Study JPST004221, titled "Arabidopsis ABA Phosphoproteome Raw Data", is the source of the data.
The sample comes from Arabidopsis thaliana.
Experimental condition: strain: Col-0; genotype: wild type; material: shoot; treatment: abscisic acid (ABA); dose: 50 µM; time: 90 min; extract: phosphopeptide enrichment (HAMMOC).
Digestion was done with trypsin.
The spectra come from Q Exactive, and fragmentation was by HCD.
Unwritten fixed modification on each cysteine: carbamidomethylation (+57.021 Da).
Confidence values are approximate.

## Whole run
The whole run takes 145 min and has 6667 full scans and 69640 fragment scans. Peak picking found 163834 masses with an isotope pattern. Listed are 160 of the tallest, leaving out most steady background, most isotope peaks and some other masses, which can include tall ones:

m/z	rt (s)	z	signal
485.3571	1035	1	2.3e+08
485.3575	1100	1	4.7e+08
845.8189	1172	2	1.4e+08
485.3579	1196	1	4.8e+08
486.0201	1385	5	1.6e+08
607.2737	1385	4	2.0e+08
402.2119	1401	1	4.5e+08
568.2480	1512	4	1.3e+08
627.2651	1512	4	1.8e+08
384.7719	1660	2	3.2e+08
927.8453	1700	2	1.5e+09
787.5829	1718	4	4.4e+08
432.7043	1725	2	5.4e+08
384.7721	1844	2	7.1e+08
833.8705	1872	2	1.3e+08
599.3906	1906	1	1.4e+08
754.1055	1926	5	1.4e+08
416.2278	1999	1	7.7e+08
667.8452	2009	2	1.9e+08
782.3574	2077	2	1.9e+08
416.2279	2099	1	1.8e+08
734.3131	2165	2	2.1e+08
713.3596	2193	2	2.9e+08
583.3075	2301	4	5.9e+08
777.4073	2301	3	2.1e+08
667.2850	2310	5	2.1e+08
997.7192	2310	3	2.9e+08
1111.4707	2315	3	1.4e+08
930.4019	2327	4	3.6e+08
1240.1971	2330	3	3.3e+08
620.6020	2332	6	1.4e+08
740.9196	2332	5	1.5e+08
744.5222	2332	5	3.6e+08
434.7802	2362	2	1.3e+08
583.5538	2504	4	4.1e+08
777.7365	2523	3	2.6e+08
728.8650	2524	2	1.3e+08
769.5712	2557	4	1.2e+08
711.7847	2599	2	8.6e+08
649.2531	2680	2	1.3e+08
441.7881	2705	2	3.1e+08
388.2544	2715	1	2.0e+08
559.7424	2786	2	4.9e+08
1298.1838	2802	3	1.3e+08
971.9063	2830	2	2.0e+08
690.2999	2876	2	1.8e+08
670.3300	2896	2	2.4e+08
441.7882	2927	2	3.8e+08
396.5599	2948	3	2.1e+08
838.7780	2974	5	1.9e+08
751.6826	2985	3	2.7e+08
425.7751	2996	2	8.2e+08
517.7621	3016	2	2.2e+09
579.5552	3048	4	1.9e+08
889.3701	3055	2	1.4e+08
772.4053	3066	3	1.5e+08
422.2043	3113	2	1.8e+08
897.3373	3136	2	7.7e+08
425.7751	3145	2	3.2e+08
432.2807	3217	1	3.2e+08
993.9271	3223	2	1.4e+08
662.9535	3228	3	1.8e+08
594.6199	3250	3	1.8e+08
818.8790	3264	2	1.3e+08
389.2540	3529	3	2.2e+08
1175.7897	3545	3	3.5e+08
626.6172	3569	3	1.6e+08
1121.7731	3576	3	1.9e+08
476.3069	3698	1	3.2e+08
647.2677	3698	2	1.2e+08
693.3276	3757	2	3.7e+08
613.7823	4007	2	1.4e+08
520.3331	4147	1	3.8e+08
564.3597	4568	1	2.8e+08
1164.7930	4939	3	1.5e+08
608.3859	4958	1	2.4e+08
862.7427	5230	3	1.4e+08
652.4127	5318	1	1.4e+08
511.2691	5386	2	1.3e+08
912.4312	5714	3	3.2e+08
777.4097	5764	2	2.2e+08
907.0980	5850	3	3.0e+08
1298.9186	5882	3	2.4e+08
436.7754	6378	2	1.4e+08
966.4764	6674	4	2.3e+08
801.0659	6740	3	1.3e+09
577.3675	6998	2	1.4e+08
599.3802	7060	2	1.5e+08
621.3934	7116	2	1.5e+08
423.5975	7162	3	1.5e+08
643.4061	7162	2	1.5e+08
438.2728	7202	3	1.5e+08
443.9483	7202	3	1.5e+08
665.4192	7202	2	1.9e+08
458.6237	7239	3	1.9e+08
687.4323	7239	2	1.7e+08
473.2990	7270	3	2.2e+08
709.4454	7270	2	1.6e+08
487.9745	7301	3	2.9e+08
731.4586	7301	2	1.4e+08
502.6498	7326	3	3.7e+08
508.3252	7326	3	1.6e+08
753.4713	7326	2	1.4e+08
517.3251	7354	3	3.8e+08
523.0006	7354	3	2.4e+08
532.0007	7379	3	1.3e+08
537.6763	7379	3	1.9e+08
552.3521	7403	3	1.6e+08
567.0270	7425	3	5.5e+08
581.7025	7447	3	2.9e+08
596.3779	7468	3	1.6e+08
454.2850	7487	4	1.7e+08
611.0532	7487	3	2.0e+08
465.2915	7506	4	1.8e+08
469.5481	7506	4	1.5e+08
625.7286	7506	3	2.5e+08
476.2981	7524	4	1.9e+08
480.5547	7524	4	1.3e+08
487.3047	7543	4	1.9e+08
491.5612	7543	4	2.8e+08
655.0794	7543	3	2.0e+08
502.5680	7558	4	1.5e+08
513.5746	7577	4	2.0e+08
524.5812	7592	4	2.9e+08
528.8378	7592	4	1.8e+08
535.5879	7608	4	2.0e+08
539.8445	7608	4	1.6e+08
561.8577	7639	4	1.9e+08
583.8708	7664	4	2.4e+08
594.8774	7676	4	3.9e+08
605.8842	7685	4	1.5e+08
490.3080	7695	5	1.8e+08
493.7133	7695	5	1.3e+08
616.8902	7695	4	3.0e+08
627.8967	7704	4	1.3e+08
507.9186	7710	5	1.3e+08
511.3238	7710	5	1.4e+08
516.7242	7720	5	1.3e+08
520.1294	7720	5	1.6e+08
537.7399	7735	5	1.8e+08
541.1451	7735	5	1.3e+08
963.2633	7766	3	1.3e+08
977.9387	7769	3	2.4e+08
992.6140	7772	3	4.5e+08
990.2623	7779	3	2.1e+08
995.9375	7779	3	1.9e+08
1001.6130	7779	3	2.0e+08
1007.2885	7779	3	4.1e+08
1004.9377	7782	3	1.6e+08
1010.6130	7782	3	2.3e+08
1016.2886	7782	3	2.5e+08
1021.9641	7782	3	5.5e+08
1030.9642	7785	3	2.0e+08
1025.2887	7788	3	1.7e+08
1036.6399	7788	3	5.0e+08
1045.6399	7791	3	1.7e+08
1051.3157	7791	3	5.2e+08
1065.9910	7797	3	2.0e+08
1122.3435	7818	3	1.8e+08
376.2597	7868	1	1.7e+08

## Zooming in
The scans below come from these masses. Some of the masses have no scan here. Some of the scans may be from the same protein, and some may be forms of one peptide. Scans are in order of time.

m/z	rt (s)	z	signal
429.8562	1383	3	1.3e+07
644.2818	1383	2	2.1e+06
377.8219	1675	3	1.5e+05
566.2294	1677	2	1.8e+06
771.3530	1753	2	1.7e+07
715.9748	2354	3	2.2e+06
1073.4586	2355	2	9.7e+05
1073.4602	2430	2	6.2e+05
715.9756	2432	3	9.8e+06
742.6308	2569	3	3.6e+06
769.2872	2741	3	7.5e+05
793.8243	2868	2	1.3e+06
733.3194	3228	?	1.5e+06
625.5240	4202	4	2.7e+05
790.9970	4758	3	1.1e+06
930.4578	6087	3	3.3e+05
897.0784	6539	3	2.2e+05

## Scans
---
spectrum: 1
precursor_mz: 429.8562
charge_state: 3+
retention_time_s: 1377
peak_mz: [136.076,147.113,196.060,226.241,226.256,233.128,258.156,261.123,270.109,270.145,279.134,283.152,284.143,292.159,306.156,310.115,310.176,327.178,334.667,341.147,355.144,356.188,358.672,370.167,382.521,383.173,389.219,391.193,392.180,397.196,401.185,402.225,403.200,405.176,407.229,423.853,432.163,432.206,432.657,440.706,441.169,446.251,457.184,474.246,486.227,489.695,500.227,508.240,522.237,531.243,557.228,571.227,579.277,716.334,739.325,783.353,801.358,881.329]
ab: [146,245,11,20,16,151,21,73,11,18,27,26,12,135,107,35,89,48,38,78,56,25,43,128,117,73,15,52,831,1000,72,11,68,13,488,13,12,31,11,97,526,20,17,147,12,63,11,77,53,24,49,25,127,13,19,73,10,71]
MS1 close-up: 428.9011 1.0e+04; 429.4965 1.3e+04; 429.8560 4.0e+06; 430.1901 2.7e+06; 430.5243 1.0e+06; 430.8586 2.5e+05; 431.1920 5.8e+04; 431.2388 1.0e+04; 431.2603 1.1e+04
Plausible peptides:
#1 RTS(ph)FHGDPYK: highly likely
What each peak is:
397.20  p-H3PO4+++
392.18  b7-H3PO4++
441.17  b7++
407.23  y3
147.11  y1
233.13  internal PY-CO
474.25  b4-H3PO4
136.08  imm Y
579.28  y5
306.16  b5-H3PO4++
440.71  b8-H3PO4++
310.18  y2
783.35  b7-H3PO4
261.12  internal PY
881.33  b7
489.70  b8++
355.14  b5++
522.24  b9-H3PO4++
557.23  y9-H2O++
327.18  b3-H3PO4
358.67  y6++
334.67  b6-H3PO4++
310.12  internal HGD
432.21  y7++
571.23  b9++
258.16  b2
457.18  internal FHGD
389.22  y3-H2O
423.85  p-H2O+++
716.33  y6
432.16  b7-H2O++
432.66  b7-NH3++
270.11  internal GDP

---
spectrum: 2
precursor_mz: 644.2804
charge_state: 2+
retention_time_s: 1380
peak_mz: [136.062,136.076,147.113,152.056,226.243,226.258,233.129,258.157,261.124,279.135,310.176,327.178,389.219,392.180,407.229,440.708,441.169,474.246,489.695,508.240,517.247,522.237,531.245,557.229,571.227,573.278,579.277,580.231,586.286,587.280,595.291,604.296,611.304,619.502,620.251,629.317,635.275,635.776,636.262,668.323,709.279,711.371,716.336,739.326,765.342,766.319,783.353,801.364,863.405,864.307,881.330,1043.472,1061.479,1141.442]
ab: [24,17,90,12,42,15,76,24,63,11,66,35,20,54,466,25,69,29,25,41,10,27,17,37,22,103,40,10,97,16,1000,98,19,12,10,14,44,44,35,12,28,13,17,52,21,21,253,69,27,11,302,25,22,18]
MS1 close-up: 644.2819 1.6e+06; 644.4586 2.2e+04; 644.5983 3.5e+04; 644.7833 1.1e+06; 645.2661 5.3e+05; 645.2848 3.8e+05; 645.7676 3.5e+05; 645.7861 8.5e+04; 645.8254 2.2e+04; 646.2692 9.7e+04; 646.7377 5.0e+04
Same neutral mass as scan 1, at another charge and at about the same time. The peaks in common include scan 1's b7++, b8++, b9++, y1, y2, y3, y5 and y6.
Plausible peptides:
#1 RTS(ph)FHGDPYK: highly likely
What each peak is:
595.29  p-H3PO4++
407.23  y3
881.33  b7
783.35  b7-H3PO4
147.11  y1
233.13  internal PY-CO
441.17  b7++
310.18  y2
261.12  internal PY
392.18  b7-H3PO4++
635.78  p-H2O++ iso1
635.28  p-H2O++
579.28  y5
557.23  y9-H2O++
327.18  b3-H3PO4
474.25  b4-H3PO4
709.28  b5
863.41  y7
522.24  b9-H3PO4++
489.70  b8++
440.71  b8-H3PO4++
1043.47  b9-H3PO4
258.16  b2
571.23  b9++
389.22  y3-H2O
611.30  b5-H3PO4
1141.44  b9
136.08  imm Y
716.34  y6
668.32  b6-H3PO4
864.31  b7-NH3

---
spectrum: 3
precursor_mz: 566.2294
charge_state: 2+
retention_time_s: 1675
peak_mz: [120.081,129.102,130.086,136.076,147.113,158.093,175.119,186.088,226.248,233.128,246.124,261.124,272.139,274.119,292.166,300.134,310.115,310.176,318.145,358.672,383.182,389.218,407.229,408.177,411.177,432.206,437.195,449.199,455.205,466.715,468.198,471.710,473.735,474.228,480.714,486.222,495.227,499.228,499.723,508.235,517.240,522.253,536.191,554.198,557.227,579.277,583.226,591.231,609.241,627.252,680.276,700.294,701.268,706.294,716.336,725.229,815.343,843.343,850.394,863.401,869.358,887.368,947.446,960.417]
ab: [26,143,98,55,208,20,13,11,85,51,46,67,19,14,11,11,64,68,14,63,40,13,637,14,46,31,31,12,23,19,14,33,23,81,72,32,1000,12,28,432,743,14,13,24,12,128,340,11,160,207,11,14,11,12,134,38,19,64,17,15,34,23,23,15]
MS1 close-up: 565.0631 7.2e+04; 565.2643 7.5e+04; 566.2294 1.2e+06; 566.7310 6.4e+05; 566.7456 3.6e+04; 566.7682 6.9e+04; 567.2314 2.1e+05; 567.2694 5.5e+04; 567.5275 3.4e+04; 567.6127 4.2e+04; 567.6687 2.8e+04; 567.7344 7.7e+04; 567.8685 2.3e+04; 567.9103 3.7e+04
Compared with scan 2, this peptide measures about 156.10 Da lighter. Shared peaks include scan 2's y1, y2, y3, y5, y6 and y7. Shifted by that mass: that scan's b7 to 725.23 (b6 here).
Plausible peptides:
#1 TS(ph)FHGDPYK: highly likely
#2 T(ph)SFHGDPYK: less likely
The doubt is over which residue is modified.
What each peak is (first sequence):
517.24  p-H3PO4++
407.23  y3
147.11  y1
627.25  b6-H3PO4
129.10  y1-H2O
716.34  y6
579.28  y5
130.09  y1-NH3
310.18  y2
261.12  internal PY
310.12  internal HGD
358.67  y6++
136.08  imm Y
233.13  internal PY-CO
725.23  b6
432.21  y7++
120.08  imm F
887.37  b8-H3PO4
455.21  b4-H3PO4
466.72  y8-H3PO4++
863.40  y7
522.25  y4
318.15  b3-H3PO4
389.22  y3-H2O
557.23  p-H2O++
292.17  y2-H2O

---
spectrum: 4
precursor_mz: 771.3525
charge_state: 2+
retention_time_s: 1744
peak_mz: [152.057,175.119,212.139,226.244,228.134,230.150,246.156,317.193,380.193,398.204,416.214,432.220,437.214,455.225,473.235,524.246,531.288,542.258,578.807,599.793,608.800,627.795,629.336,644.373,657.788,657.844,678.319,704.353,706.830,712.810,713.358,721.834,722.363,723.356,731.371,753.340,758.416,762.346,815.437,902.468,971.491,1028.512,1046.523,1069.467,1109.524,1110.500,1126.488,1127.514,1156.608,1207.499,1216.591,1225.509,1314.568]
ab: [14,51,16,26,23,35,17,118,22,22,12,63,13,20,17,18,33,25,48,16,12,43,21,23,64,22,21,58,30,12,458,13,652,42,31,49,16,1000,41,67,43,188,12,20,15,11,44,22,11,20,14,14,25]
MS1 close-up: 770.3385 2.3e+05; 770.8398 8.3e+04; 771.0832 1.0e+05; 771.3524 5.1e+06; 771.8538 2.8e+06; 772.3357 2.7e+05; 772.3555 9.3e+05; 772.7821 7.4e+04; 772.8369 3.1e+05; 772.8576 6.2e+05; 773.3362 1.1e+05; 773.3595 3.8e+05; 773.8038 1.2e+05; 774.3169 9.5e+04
Plausible peptides:
#1 EGTKGS(ph)SGNLVDAAR: almost certain
What each peak is:
762.35  p-H2O++
722.36  p-H3PO4++
1028.51  y11-H3PO4
317.19  y3
902.47  y9
432.22  y4
175.12  y1
578.81  y12-H3PO4++
1126.49  y11
627.80  y12++
971.49  y10-H3PO4
815.44  y8
230.15  internal TK
531.29  y5
706.83  y14++
542.26  b6-H3PO4
644.37  y6
228.13  internal NL
657.84  y14-H3PO4++
398.20  b4-H2O
678.32  y13++
629.34  y13-H3PO4++
1207.50  b12-H2O
1069.47  y10
455.23  b5-H2O
473.24  b5
246.16  y2
599.79  b13-H3PO4++
212.14  internal TK-H2O
758.42  y7
1225.51  b12
416.21  b4
1156.61  y12-H3PO4

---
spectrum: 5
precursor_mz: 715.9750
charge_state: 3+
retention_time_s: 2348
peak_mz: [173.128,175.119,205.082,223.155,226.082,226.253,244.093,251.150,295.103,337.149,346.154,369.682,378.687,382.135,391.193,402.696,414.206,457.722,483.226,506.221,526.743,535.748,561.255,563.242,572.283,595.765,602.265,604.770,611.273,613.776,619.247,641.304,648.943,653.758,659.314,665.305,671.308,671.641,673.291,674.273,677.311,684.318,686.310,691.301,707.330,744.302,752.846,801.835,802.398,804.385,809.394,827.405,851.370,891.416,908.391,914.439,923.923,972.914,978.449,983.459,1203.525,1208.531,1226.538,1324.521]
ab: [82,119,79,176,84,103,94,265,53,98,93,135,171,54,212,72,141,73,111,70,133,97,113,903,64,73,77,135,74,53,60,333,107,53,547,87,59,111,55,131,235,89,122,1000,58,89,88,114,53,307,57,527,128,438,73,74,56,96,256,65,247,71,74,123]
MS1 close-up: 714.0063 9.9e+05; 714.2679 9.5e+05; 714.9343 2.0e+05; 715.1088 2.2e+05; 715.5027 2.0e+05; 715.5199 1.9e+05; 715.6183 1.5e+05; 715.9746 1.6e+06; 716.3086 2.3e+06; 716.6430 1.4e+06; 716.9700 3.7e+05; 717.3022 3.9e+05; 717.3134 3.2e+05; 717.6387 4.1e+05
Plausible peptides:
#1 HITYGSPASS(ph)SSSIQGDSER: about even
#2 HITYGSPASSS(ph)SSIQGDSER: about even
The doubt is over which residue is modified.
What each peak is (first sequence):
691.30  y6
563.24  y5
659.31  b6
827.41  b8
891.42  y8
641.30  b6-H2O
804.39  y7
251.15  b2
978.45  y9
391.19  y3
223.16  a2
378.69  b7++
414.21  b8++
369.68  b7-H2O++
674.27  y6-NH3
1324.52  b13-H2O
175.12  y1
337.15  y6-H2O++
535.75  b11-H3PO4++
346.15  y6++
744.30  y14++
611.27  y12-H3PO4++
914.44  b9
457.72  b9++
402.70  y7++
506.22  y4
983.46  b10-H3PO4
572.28  b5
619.25  b12-H2O++
809.39  b8-H2O
673.29  y6-H2O

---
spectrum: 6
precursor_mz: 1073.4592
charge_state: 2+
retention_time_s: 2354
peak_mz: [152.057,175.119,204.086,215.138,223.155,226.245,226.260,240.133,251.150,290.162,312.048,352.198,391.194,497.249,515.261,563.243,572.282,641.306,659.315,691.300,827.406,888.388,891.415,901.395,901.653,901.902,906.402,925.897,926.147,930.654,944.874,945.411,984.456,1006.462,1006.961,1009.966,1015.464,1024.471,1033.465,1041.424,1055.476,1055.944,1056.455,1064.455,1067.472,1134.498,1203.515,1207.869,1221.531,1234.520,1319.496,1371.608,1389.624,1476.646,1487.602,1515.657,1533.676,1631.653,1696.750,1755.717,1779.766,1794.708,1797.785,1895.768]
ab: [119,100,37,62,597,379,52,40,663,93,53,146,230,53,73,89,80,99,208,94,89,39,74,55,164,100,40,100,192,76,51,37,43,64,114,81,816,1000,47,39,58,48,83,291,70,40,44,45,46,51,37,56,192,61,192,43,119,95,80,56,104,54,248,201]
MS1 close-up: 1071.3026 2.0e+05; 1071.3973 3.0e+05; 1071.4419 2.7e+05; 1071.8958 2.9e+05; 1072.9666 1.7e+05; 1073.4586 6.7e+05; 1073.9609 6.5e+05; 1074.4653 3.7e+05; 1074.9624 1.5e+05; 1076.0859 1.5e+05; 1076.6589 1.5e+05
Plausible peptides:
#1 HITYGSPASSSS(ph)SIQGDSER: about even
#2 HITYGSPASSS(ph)SSIQGDSER: less likely
#3 HITYGSPASS(ph)SSSIQGDSER: less likely
#4 HITYGSPAS(ph)SSSSIQGDSER: less likely
The doubt is over which residue is modified.
What each peak is (first sequence):
1024.47  p-H3PO4++
251.15  b2
223.16  a2
1064.46  p-H2O++
1797.79  y18-H3PO4
391.19  y3
659.32  b6
1895.77  y18
1487.60  y14
1389.62  y14-H3PO4
352.20  b3
1533.68  y16-H3PO4
175.12  y1
641.31  b6-H2O
1631.65  y16
691.30  y6
827.41  b8
563.24  y5
1696.75  y17-H3PO4
572.28  b5
891.42  y8
515.26  b4
215.14  internal IT
1476.65  y15-H3PO4
1755.72  b17
1794.71  y17
497.25  b4-H2O
1221.53  y12-H3PO4
1134.50  y11-H3PO4

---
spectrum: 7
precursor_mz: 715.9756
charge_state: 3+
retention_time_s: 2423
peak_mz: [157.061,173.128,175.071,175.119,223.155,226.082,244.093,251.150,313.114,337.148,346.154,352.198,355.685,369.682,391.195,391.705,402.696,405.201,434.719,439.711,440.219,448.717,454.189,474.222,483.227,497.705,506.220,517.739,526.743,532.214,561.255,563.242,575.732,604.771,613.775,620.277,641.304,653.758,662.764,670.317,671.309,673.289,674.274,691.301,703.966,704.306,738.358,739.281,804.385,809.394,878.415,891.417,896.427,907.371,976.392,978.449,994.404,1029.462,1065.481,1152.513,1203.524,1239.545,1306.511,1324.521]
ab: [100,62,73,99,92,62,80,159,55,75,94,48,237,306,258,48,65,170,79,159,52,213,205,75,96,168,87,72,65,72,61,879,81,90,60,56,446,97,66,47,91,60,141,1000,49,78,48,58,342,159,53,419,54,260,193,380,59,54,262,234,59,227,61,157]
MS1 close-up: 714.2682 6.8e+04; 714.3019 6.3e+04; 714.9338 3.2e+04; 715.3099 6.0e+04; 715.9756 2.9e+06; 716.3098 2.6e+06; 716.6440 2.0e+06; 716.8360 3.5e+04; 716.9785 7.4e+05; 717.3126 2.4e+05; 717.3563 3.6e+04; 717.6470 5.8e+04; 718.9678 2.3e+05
Plausible peptides:
#1 HITYGS(ph)PASSSSSIQGDSER: highly likely
What each peak is:
691.30  y6
563.24  y5
641.30  b6-H3PO4
891.42  y8
978.45  y9
804.39  y7
369.68  b7-H3PO4++
1065.48  y10
907.37  b8
391.20  y3
1152.51  y11
1239.55  y12
448.72  b9-H3PO4++
454.19  b8++
976.39  b9-H2O
405.20  b8-H3PO4++
497.71  b9++
251.15  b2
809.39  b8-H3PO4
1324.52  b13-H2O
674.27  y6-NH3
157.06  internal SS-H2O
175.12  y1
346.15  y6++
223.16  a2
506.22  y4
575.73  b11-H2O++
337.15  y6-H2O++
175.07  internal SS
532.21  b10-H2O++
662.76  b13-H2O++
402.70  y7++
673.29  y6-H2O
994.40  b9
739.28  b6
620.28  y12++
896.43  b9-H3PO4
352.20  b3
738.36  b7-H3PO4

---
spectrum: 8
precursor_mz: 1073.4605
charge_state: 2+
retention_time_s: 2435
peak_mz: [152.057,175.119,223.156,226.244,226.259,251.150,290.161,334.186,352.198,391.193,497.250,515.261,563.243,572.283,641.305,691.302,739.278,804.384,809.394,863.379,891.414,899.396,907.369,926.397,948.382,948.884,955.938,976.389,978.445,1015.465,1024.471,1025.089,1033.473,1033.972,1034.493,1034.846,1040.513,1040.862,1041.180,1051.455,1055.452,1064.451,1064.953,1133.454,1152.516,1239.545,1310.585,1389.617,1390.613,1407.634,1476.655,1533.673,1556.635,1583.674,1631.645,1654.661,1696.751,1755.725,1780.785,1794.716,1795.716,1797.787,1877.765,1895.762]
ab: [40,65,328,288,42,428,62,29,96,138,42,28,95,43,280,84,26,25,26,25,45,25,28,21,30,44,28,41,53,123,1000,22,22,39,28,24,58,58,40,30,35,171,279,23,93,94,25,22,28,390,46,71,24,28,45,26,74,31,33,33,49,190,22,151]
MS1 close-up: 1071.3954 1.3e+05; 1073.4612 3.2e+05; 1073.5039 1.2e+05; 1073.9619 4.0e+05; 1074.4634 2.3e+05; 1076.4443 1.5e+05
The same neutral mass as scan 7, in a different charge state and at about the same time. The peaks in common include that scan's y3, y5, y6, y7, y8, y9, y11 and y12.
Plausible peptides:
#1 HITYGS(ph)PASSSSSIQGDSER: almost certain
What each peak is:
1024.47  p-H3PO4++
251.15  b2
1407.63  y14
223.16  a2
641.31  b6-H3PO4
1064.95  p-NH3++
1797.79  y18-H3PO4
1064.45  p-H2O++
1895.76  y18
391.19  y3
352.20  b3
563.24  y5
1239.55  y12
1152.52  y11
691.30  y6
1696.75  y17-H3PO4
1533.67  y16-H3PO4
175.12  y1
978.45  y9
1795.72  y17 iso1
1476.66  y15-H3PO4
1631.65  y16
891.41  y8
948.88  y18++ iso1
572.28  b5
497.25  b4-H2O
976.39  b9-H2O
1794.72  y17
1755.73  b17
948.38  y18++
334.19  b3-H2O
907.37  b8
955.94  y19-H3PO4++
1583.67  b15
515.26  b4
1390.61  y14-NH3
809.39  b8-H3PO4
739.28  b6
804.38  y7
899.40  y18-H3PO4++
1310.59  y13
1556.64  y15-H2O
1877.77  y18-H2O
1389.62  y14-H2O

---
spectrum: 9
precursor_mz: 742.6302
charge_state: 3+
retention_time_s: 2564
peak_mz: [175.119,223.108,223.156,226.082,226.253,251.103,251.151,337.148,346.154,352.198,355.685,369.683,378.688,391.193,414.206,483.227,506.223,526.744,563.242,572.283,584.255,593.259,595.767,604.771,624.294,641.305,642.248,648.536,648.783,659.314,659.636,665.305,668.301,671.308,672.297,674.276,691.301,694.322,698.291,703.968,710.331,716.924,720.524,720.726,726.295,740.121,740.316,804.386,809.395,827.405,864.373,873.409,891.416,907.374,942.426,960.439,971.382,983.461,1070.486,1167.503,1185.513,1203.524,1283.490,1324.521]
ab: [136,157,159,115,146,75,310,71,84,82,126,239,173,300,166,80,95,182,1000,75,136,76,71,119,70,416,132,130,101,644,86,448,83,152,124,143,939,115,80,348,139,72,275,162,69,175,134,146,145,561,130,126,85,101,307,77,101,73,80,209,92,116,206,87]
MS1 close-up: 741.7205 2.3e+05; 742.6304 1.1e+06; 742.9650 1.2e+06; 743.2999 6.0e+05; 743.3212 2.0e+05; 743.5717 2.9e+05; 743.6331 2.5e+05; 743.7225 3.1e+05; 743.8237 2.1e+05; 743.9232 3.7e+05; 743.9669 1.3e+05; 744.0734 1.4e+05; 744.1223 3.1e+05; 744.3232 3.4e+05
Plausible peptides:
#1 HITYGSPASSS(ph)SS(ph)IQGDSER: less likely
#2 HITYGSPASS(ph)SSS(ph)IQGDSER: less likely
#3 HITYGSPASSS(ph)S(ph)SIQGDSER: less likely
#4 HITYGSPAS(ph)SSSS(ph)IQGDSER: less likely
The doubt is over which residue is modified.
What each peak is (first sequence):
563.24  y5
691.30  y6
659.31  b6
827.41  b8
641.31  b6-H2O
251.15  b2
391.19  y3
369.68  b7-H2O++
378.69  b7++
414.21  b8++
223.16  a2
804.39  y7
809.40  b8-H2O
674.28  y6-NH3
175.12  y1
873.41  y8-H3PO4
971.38  y8
506.22  y4
1324.52  b13-H3PO4
346.15  y6++
352.20  b3
1070.49  b11-H3PO4
960.44  y9-H3PO4
572.28  b5
983.46  b10-H2O
337.15  y6-H2O++

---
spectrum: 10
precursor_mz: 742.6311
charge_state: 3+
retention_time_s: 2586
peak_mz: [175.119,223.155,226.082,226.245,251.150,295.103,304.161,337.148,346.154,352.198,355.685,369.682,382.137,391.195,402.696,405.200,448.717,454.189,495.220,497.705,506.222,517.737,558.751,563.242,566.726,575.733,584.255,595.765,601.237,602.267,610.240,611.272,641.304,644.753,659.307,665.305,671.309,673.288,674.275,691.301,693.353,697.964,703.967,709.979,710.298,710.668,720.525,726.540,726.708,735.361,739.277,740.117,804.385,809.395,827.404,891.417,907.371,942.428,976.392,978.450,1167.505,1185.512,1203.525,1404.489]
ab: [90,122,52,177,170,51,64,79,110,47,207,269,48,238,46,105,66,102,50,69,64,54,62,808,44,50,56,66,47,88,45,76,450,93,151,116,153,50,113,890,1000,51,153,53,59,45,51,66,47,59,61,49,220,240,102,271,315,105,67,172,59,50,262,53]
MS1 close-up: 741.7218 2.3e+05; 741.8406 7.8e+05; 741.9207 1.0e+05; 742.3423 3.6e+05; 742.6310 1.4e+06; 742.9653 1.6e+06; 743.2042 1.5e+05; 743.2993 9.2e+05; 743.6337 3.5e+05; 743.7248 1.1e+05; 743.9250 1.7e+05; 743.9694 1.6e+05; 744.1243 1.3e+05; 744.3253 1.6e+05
Relative to scan 8, this peptide measures about 79.97 Da heavier. The peaks in common include scan 8's b8, y1, y3, y5, y6, y7, y8 and y9.
Plausible peptides:
#1 HITYGS(ph)PASS(ph)SSSIQGDSER: about even
#2 HITYGS(ph)PASSS(ph)SSIQGDSER: about even
The doubt is over which residue is modified.
What each peak is (first sequence):
691.30  y6
563.24  y5
641.30  b6-H3PO4
907.37  b8
891.42  y8
369.68  b7-H3PO4++
809.40  b8-H3PO4
391.20  y3
804.39  y7
978.45  y9
251.15  b2
223.16  a2
674.28  y6-NH3
346.15  y6++
405.20  b8-H3PO4++
454.19  b8++
175.12  y1
337.15  y6-H2O++
611.27  y12-H3PO4++
497.71  b9++
976.39  b9-H2O
448.72  b9-H3PO4++
304.16  y2
506.22  y4
739.28  b6
1404.49  b13-H2O
673.29  y6-H2O
575.73  b11-H3PO4++
352.20  b3
402.70  y7++

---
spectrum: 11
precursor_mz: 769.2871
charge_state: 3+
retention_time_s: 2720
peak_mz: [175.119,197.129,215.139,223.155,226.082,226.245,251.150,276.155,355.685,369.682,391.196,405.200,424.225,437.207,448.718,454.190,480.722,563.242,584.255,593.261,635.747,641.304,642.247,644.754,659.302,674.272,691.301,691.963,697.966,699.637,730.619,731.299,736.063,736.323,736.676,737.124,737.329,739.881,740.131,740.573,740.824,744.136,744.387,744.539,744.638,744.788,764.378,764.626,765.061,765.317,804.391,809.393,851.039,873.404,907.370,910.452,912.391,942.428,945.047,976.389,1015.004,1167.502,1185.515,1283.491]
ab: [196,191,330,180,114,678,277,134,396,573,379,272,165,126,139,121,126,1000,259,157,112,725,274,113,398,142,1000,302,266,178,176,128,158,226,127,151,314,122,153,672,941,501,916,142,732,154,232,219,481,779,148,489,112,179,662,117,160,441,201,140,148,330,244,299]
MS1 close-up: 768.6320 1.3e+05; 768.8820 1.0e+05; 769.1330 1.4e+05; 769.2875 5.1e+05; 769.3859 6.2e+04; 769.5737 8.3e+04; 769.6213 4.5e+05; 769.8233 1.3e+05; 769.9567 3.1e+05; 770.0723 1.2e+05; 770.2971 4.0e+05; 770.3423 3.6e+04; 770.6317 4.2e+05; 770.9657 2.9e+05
Plausible peptides:
#1 HITYGS(ph)PASSS(ph)SS(ph)IQGDSER: about even
#2 HITYGS(ph)PASS(ph)SSS(ph)IQGDSER: less likely
#3 HITYGS(ph)PASSSS(ph)S(ph)IQGDSER: less likely
#4 HIT(ph)YGSPASSS(ph)SS(ph)IQGDSER: less likely
The doubt is over which residue is modified.
What each peak is (first sequence):
563.24  y5
691.30  y6
641.30  b6-H3PO4
907.37  b8
369.68  b7-H3PO4++
809.39  b8-H3PO4
391.20  y3
251.15  b2
405.20  b8-H3PO4++
175.12  y1
223.16  a2
873.40  y8-H3PO4
804.39  y7
674.27  y6-NH3
976.39  b9-H2O
448.72  b9-H3PO4++
437.21  y8-H3PO4++
480.72  y9-H3PO4++
454.19  b8++

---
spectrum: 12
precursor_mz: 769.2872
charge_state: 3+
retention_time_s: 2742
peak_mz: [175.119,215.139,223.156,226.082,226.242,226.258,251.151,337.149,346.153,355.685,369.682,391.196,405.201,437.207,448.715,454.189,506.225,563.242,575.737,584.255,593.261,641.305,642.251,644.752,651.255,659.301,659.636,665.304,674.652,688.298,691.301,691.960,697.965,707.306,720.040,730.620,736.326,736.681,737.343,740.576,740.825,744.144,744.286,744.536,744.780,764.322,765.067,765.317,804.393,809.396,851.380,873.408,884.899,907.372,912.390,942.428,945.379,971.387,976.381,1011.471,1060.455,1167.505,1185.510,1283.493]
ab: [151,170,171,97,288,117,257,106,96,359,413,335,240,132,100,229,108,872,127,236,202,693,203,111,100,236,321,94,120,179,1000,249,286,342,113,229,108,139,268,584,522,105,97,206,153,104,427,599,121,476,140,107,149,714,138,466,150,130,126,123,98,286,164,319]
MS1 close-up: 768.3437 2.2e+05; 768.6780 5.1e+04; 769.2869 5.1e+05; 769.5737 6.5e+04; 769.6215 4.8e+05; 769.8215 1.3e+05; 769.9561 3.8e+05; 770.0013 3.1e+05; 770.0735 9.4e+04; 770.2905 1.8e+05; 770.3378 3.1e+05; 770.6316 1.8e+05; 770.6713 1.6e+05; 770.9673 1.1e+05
Plausible peptides:
#1 HITYGS(ph)PASS(ph)SSS(ph)IQGDSER: about even
#2 HITYGS(ph)PASSS(ph)SS(ph)IQGDSER: less likely
#3 HITYGS(ph)PASSSS(ph)S(ph)IQGDSER: less likely
The doubt is over which residue is modified.
What each peak is (first sequence):
691.30  y6
563.24  y5
907.37  b8
641.31  b6-H3PO4
809.40  b8-H3PO4
369.68  b7-H3PO4++
391.20  y3
251.15  b2
405.20  b8-H3PO4++
454.19  b8++
223.16  a2
215.14  internal IT
175.12  y1
437.21  y8-H3PO4++
971.39  y8
575.74  b11-H3PO4++
804.39  y7
506.23  y4
873.41  y8-H3PO4
337.15  y6-H2O++
651.26  y12-H3PO4++
448.72  b9-H3PO4++
346.15  y6++

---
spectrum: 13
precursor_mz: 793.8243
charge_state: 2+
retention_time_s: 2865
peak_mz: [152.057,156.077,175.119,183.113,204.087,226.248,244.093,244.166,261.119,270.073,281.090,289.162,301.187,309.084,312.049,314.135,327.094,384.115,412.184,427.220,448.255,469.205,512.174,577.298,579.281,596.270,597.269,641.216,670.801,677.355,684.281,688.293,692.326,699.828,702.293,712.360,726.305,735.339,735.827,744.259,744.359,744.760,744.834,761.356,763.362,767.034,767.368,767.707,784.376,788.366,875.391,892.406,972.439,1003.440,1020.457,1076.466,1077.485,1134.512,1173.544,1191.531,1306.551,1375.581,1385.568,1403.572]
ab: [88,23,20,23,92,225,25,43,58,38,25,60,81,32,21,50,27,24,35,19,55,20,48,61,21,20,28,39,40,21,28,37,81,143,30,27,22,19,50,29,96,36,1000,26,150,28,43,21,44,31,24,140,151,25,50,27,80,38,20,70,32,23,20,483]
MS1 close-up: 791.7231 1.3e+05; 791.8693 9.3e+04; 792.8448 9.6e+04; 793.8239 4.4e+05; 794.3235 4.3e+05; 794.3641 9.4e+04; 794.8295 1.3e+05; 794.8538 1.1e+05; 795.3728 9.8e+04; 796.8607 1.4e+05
Plausible peptides:
#1 IS(ph)DGGGQEADEFGPK: almost certain
What each peak is:
744.83  p-H3PO4++
763.36  y7
892.41  y8
692.33  y6
301.19  y3
1077.49  y10
1191.53  y12
577.30  y5
448.26  y4
1020.46  y9
244.17  y2
1134.51  y11
688.29  y14-H3PO4++
412.18  b5-H3PO4
1306.55  y13
597.27  b7-H3PO4
281.09  b2
1003.44  y9-NH3
1375.58  y14-H3PO4
183.11  b2-H3PO4
726.31  b8-H3PO4
596.27  y12++
469.21  b6-H3PO4

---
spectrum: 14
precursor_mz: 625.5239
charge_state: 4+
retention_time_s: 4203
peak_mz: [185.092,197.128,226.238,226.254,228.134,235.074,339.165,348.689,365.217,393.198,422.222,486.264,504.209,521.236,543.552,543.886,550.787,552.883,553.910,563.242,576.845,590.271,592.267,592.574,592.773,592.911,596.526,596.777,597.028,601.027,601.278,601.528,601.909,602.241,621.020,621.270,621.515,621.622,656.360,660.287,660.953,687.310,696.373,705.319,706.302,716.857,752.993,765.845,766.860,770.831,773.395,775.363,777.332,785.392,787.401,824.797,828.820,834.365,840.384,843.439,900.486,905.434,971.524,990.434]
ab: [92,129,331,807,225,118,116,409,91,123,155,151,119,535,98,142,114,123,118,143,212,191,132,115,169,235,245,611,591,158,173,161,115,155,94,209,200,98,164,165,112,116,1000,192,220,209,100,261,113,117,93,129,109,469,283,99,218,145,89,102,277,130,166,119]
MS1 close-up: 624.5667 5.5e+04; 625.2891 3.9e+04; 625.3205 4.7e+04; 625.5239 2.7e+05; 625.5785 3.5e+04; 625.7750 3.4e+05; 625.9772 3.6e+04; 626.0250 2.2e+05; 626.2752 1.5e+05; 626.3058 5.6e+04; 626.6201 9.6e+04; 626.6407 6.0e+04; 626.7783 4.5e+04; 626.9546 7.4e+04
Plausible peptides:
#1 KNYDPSETS(ph)EKCHFPSFAFK: about even
#2 KNYDPSET(ph)SEKCHFPSFAFK: less likely
The doubt is over which residue is modified.
What each peak is (first sequence):
696.37  y6
521.24  b4
348.69  y6++
828.82  b13++
621.27  p-NH3++++
621.52  p-NH3++++ iso1
705.32  b6
601.28  p-H3PO4++++ iso1
660.29  y16+++
601.53  p-H3PO4++++ iso2
601.03  p-H3PO4++++
422.22  y7++
602.24  b14+++ iso1
834.37  b7
552.88  b13+++
504.21  b4-NH3
687.31  b6-H2O
601.91  b14+++
843.44  y7
621.02  p-H2O++++
365.22  y3

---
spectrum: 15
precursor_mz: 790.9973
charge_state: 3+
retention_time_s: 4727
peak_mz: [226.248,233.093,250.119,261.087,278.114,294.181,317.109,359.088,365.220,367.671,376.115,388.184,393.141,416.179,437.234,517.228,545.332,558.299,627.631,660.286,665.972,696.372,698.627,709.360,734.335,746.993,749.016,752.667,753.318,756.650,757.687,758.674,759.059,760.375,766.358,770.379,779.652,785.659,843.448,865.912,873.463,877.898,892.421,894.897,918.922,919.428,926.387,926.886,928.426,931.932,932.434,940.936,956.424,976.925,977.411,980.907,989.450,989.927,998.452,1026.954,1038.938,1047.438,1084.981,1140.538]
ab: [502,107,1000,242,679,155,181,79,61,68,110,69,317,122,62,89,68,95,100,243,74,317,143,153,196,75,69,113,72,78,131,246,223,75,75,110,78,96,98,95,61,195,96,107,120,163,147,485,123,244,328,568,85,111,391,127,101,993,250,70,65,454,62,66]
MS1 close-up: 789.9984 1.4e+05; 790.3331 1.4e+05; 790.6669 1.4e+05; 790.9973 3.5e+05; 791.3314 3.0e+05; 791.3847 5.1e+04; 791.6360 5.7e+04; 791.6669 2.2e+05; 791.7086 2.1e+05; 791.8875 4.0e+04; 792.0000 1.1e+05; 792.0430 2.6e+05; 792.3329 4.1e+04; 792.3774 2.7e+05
Plausible peptides:
#1 NYDPSETS(ph)EKCHFPSFAFK: about even
#2 NYDPS(ph)ETSEKCHFPSFAFK: less likely
#3 NYDPSET(ph)SEKCHFPSFAFK: less likely
The doubt is over which residue is modified.
What each peak is (first sequence):
250.12  a2
989.93  y16++
278.11  b2
940.94  y16-H3PO4++
1047.44  y17++
393.14  b3
696.37  y6
998.45  y17-H3PO4++
660.29  y16+++
261.09  b2-NH3
294.18  y2
698.63  y17+++
376.12  b3-NH3
843.45  y7
1140.54  y9
365.22  y3

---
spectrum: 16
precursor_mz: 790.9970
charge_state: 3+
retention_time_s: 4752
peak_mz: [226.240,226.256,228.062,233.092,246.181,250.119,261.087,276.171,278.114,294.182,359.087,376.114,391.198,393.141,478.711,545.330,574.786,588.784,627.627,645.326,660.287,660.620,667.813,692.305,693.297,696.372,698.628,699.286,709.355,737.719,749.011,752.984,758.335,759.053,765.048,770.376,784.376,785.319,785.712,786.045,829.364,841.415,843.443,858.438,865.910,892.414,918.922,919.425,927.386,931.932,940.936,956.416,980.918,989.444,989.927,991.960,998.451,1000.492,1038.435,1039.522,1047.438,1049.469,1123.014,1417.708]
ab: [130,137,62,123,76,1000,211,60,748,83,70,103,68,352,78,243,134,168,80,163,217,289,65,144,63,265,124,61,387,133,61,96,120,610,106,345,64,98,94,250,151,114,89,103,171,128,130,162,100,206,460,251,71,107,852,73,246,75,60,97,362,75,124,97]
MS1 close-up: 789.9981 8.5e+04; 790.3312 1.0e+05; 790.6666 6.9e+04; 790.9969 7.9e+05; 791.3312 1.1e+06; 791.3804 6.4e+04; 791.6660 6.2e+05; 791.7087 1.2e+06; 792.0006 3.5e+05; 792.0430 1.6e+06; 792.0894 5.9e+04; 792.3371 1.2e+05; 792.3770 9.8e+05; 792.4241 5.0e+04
Plausible peptides:
#1 NYDPSETS(ph)EKCHFPSFAFK: about even
#2 NYDPSET(ph)SEKCHFPSFAFK: less likely
The doubt is over which residue is modified.
What each peak is (first sequence):
250.12  a2
989.93  y16++
278.11  b2
940.94  y16-H3PO4++
1047.44  y17++
393.14  b3
660.62  y16+++ iso1
696.37  y6
998.45  y17-H3PO4++
660.29  y16+++
261.09  b2-NH3
892.41  y15-H3PO4++
698.63  y17+++
758.34  p-H3PO4+++
376.11  b3-NH3
785.32  p-NH3+++
752.98  y18+++
843.44  y7
294.18  y2
980.92  y16-H2O++
784.38  y13-H3PO4++
276.17  y2-H2O
1038.44  y17-H2O++

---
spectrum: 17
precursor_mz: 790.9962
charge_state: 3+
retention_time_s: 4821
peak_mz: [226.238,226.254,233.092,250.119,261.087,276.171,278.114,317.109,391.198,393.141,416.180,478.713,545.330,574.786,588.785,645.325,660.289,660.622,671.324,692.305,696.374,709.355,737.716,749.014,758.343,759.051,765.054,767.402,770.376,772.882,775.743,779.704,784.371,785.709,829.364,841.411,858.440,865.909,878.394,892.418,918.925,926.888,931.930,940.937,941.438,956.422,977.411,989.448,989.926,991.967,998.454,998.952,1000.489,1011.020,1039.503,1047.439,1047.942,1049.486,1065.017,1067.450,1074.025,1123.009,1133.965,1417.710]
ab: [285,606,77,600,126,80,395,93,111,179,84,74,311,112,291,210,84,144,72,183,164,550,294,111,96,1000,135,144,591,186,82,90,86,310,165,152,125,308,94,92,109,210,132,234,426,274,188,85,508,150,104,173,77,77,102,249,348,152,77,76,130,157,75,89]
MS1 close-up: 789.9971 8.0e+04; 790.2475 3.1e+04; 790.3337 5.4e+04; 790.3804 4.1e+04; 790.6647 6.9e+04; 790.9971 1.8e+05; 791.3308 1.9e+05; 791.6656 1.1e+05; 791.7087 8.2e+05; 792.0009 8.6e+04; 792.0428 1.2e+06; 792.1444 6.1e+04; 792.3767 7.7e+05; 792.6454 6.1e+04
Plausible peptides:
#1 NYDPSETS(ph)EKCHFPSFAFK: about even
#2 NYDPSET(ph)SEKCHFPSFAFK: less likely
#3 NYDPSETSEKCHFPS(ph)FAFK: less likely
The doubt is over which residue is modified.
What each peak is (first sequence):
250.12  a2
989.93  y16++
941.44  y16-H3PO4++ iso1
278.11  b2
1047.94  y17++ iso1
1047.44  y17++
940.94  y16-H3PO4++
393.14  b3
998.95  y17-H3PO4++ iso1
696.37  y6
660.62  y16+++ iso1
261.09  b2-NH3
998.45  y17-H3PO4++
758.34  p-H3PO4+++
892.42  y15-H3PO4++
784.37  y13-H3PO4++
660.29  y16+++
276.17  y2-H2O

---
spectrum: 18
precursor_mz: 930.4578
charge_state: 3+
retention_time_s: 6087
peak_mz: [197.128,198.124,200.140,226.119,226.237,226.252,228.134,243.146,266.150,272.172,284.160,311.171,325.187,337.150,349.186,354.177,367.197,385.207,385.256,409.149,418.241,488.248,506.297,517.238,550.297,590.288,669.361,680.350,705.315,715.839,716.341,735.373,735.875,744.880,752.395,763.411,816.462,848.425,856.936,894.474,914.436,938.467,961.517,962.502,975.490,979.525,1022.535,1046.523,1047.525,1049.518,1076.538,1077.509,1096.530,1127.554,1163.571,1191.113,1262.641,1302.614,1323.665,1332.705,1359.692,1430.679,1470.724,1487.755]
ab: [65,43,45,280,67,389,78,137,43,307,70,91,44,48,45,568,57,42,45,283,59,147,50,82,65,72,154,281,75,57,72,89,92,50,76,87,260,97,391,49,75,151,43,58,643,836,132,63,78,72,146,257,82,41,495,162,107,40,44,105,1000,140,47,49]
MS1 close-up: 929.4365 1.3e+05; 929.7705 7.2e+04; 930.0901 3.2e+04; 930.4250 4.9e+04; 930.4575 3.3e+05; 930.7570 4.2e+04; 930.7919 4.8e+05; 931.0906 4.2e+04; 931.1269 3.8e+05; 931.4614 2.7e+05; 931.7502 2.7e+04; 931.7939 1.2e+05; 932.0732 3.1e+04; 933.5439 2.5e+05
Plausible peptides:
#1 NLT(ph)PPPTLYPQQPVSTPDNYTIPR: almost certain
What each peak is:
1359.69  y12
979.53  b9-H3PO4
975.49  y8
354.18  internal PQQ
1163.57  y10
856.94  y15++
272.17  y2
409.15  b3
680.35  y12++
226.12  internal PQ
816.46  b8-H3PO4
1077.51  b9
1191.11  y21++
669.36  internal PPPTLY
938.47  y16++
488.25  y8++
1076.54  y9
1430.68  b12
1262.64  y11
1332.71  b12-H3PO4
848.43  y15-NH3++
735.88  y13-H2O++ iso1
311.17  b3-H3PO4
735.37  y13-H2O++
763.41  y6
517.24  internal YPQQ
228.13  b2
914.44  b8
284.16  internal PVS
197.13  internal PV
550.30  internal PQQPV
506.30  internal PPPTL
1487.76  y13
1470.72  y13-NH3
200.14  a2
385.26  y3
325.19  y5++
198.12  internal PQ-CO
266.15  internal PVS-H2O
385.21  internal PVST
1302.61  b11

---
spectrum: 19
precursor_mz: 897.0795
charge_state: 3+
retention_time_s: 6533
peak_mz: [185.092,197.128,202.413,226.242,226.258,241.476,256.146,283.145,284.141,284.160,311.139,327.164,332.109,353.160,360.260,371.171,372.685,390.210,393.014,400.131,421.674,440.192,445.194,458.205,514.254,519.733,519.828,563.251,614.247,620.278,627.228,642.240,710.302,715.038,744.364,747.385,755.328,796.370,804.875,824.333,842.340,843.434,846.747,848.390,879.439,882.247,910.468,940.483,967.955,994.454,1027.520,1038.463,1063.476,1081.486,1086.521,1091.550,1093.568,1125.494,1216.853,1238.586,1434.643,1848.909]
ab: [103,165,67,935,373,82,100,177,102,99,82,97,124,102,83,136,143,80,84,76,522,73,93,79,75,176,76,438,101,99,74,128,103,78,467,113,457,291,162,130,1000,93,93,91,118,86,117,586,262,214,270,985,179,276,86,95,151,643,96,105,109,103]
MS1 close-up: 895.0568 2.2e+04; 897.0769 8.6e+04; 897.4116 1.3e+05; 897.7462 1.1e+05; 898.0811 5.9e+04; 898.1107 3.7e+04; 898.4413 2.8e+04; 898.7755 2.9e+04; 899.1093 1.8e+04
Plausible peptides:
#1 YFSDELPAASPWSISPVPTSS(ph)SQR: about even
#2 YFSDELPAASPWSISPVPTS(ph)SSQR: less likely
#3 YFSDELPAASPWSISPVPTSSS(ph)QR: less likely
The doubt is over which residue is modified.
What each peak is (first sequence):
842.34  y7
1038.46  y9
1125.49  y10
940.48  y9-H3PO4
421.67  y7++
744.36  y7-H3PO4
755.33  b6
563.25  y10++
796.37  y14-NH3++
1081.49  b10
1027.52  y10-H3PO4
967.96  y18++
994.45  b9
1063.48  b10-H2O
283.15  a2
519.73  y9++
197.13  internal PV
804.88  y14++
372.69  y7-H3PO4++
371.17  internal SPW
824.33  y7-H2O
642.24  b5
332.11  internal SDE
1238.59  y11
185.09  internal SP
284.14  internal PW
353.16  internal SPW-H2O
614.25  a5
256.15  internal PW-CO
284.16  internal SPV
327.16  internal PAAS
445.19  internal SDEL
843.43  y8-H3PO4
848.39  y15++
311.14  b2
390.21  y3
458.21  internal SPWS

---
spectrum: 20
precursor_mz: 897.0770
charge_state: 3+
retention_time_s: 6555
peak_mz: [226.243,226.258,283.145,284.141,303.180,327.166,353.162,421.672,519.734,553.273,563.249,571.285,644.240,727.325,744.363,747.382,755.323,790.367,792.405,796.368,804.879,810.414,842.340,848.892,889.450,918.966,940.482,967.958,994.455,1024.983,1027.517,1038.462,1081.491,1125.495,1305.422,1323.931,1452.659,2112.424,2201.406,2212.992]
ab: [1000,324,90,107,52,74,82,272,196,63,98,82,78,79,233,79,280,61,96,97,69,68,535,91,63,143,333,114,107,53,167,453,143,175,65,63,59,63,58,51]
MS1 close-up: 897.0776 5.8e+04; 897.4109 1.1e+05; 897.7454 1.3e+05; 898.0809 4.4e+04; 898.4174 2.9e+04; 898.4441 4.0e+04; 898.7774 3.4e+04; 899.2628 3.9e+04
Plausible peptides:
#1 YFSDELPAASPWSISPVPTSSS(ph)QR: about even
#2 YFSDELPAASPWSISPVPTS(ph)SSQR: less likely
#3 YFSDELPAASPWSISPVPTSS(ph)SQR: less likely
The doubt is over which residue is modified.
What each peak is (first sequence):
842.34  y7
1038.46  y9
940.48  y9-H3PO4
755.32  b6
421.67  y7++
744.36  y7-H3PO4
519.73  y9++
1125.50  y10
1027.52  y10-H3PO4
918.97  y18-H3PO4++
1081.49  b10
967.96  y18++
284.14  internal PW
994.46  b9
563.25  y10++
796.37  y14-NH3++
283.15  a2
571.29  internal PWSIS
727.33  a6
644.24  y5
327.17  internal PAAS
804.88  y14++
303.18  y2

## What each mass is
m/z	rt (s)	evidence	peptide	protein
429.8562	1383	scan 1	RTS(ph)FHGDPYK	LIP1
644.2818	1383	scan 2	RTS(ph)FHGDPYK	LIP1
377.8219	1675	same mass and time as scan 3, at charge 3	TS(ph)FHGDPYK (site uncertain)	LIP1
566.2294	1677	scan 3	TS(ph)FHGDPYK (site uncertain)	LIP1
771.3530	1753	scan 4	EGTKGS(ph)SGNLVDAAR	LIP1
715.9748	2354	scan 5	HITYGSPASS(ph)SSSIQGDSER (site uncertain)	LIP1
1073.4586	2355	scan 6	HITYGSPASSSS(ph)SIQGDSER (site uncertain)	LIP1
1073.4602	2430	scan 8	HITYGS(ph)PASSSSSIQGDSER	LIP1
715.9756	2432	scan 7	HITYGS(ph)PASSSSSIQGDSER	LIP1
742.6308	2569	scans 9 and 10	HITYGS(ph)PASS(ph)SSSIQGDSER (site uncertain)	LIP1
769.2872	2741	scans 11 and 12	HITYGS(ph)PASSS(ph)SS(ph)IQGDSER (site uncertain)	LIP1
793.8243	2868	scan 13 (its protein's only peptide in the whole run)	IS(ph)DGGGQEADEFGPK	At3g60410 (Q9C5E4) (rests on one peptide)
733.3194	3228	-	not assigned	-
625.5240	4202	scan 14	KNYDPSETS(ph)EKCHFPSFAFK (site uncertain)	SD25
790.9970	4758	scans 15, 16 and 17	NYDPSETS(ph)EKCHFPSFAFK (site uncertain)	SD25
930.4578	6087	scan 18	NLT(ph)PPPTLYPQQPVSTPDNYTIPR	LIP1
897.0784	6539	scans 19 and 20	YFSDELPAASPWSISPVPTSS(ph)SQR (site uncertain)	LIP1

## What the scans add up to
- Scans 1, 2, 3, 4, 5, 6, 7, 8, 10, 11, 12, 18, 19 and 20: 6 peptides of Small GTPase LIP1 (LIP1, Q9C5J9). These scans cover residues 63-82, 168-182, 236-259, 273-282 and 295-318 of its 342 residues. Scan 9 may belong here too.
- Scans 14, 15, 16 and 17: 2 peptides of G-type lectin S-receptor-like serine/threonine-protein kinase SD2-5 (SD25, Q8RWZ5). These scans cover residues 692-711 of its 821 residues.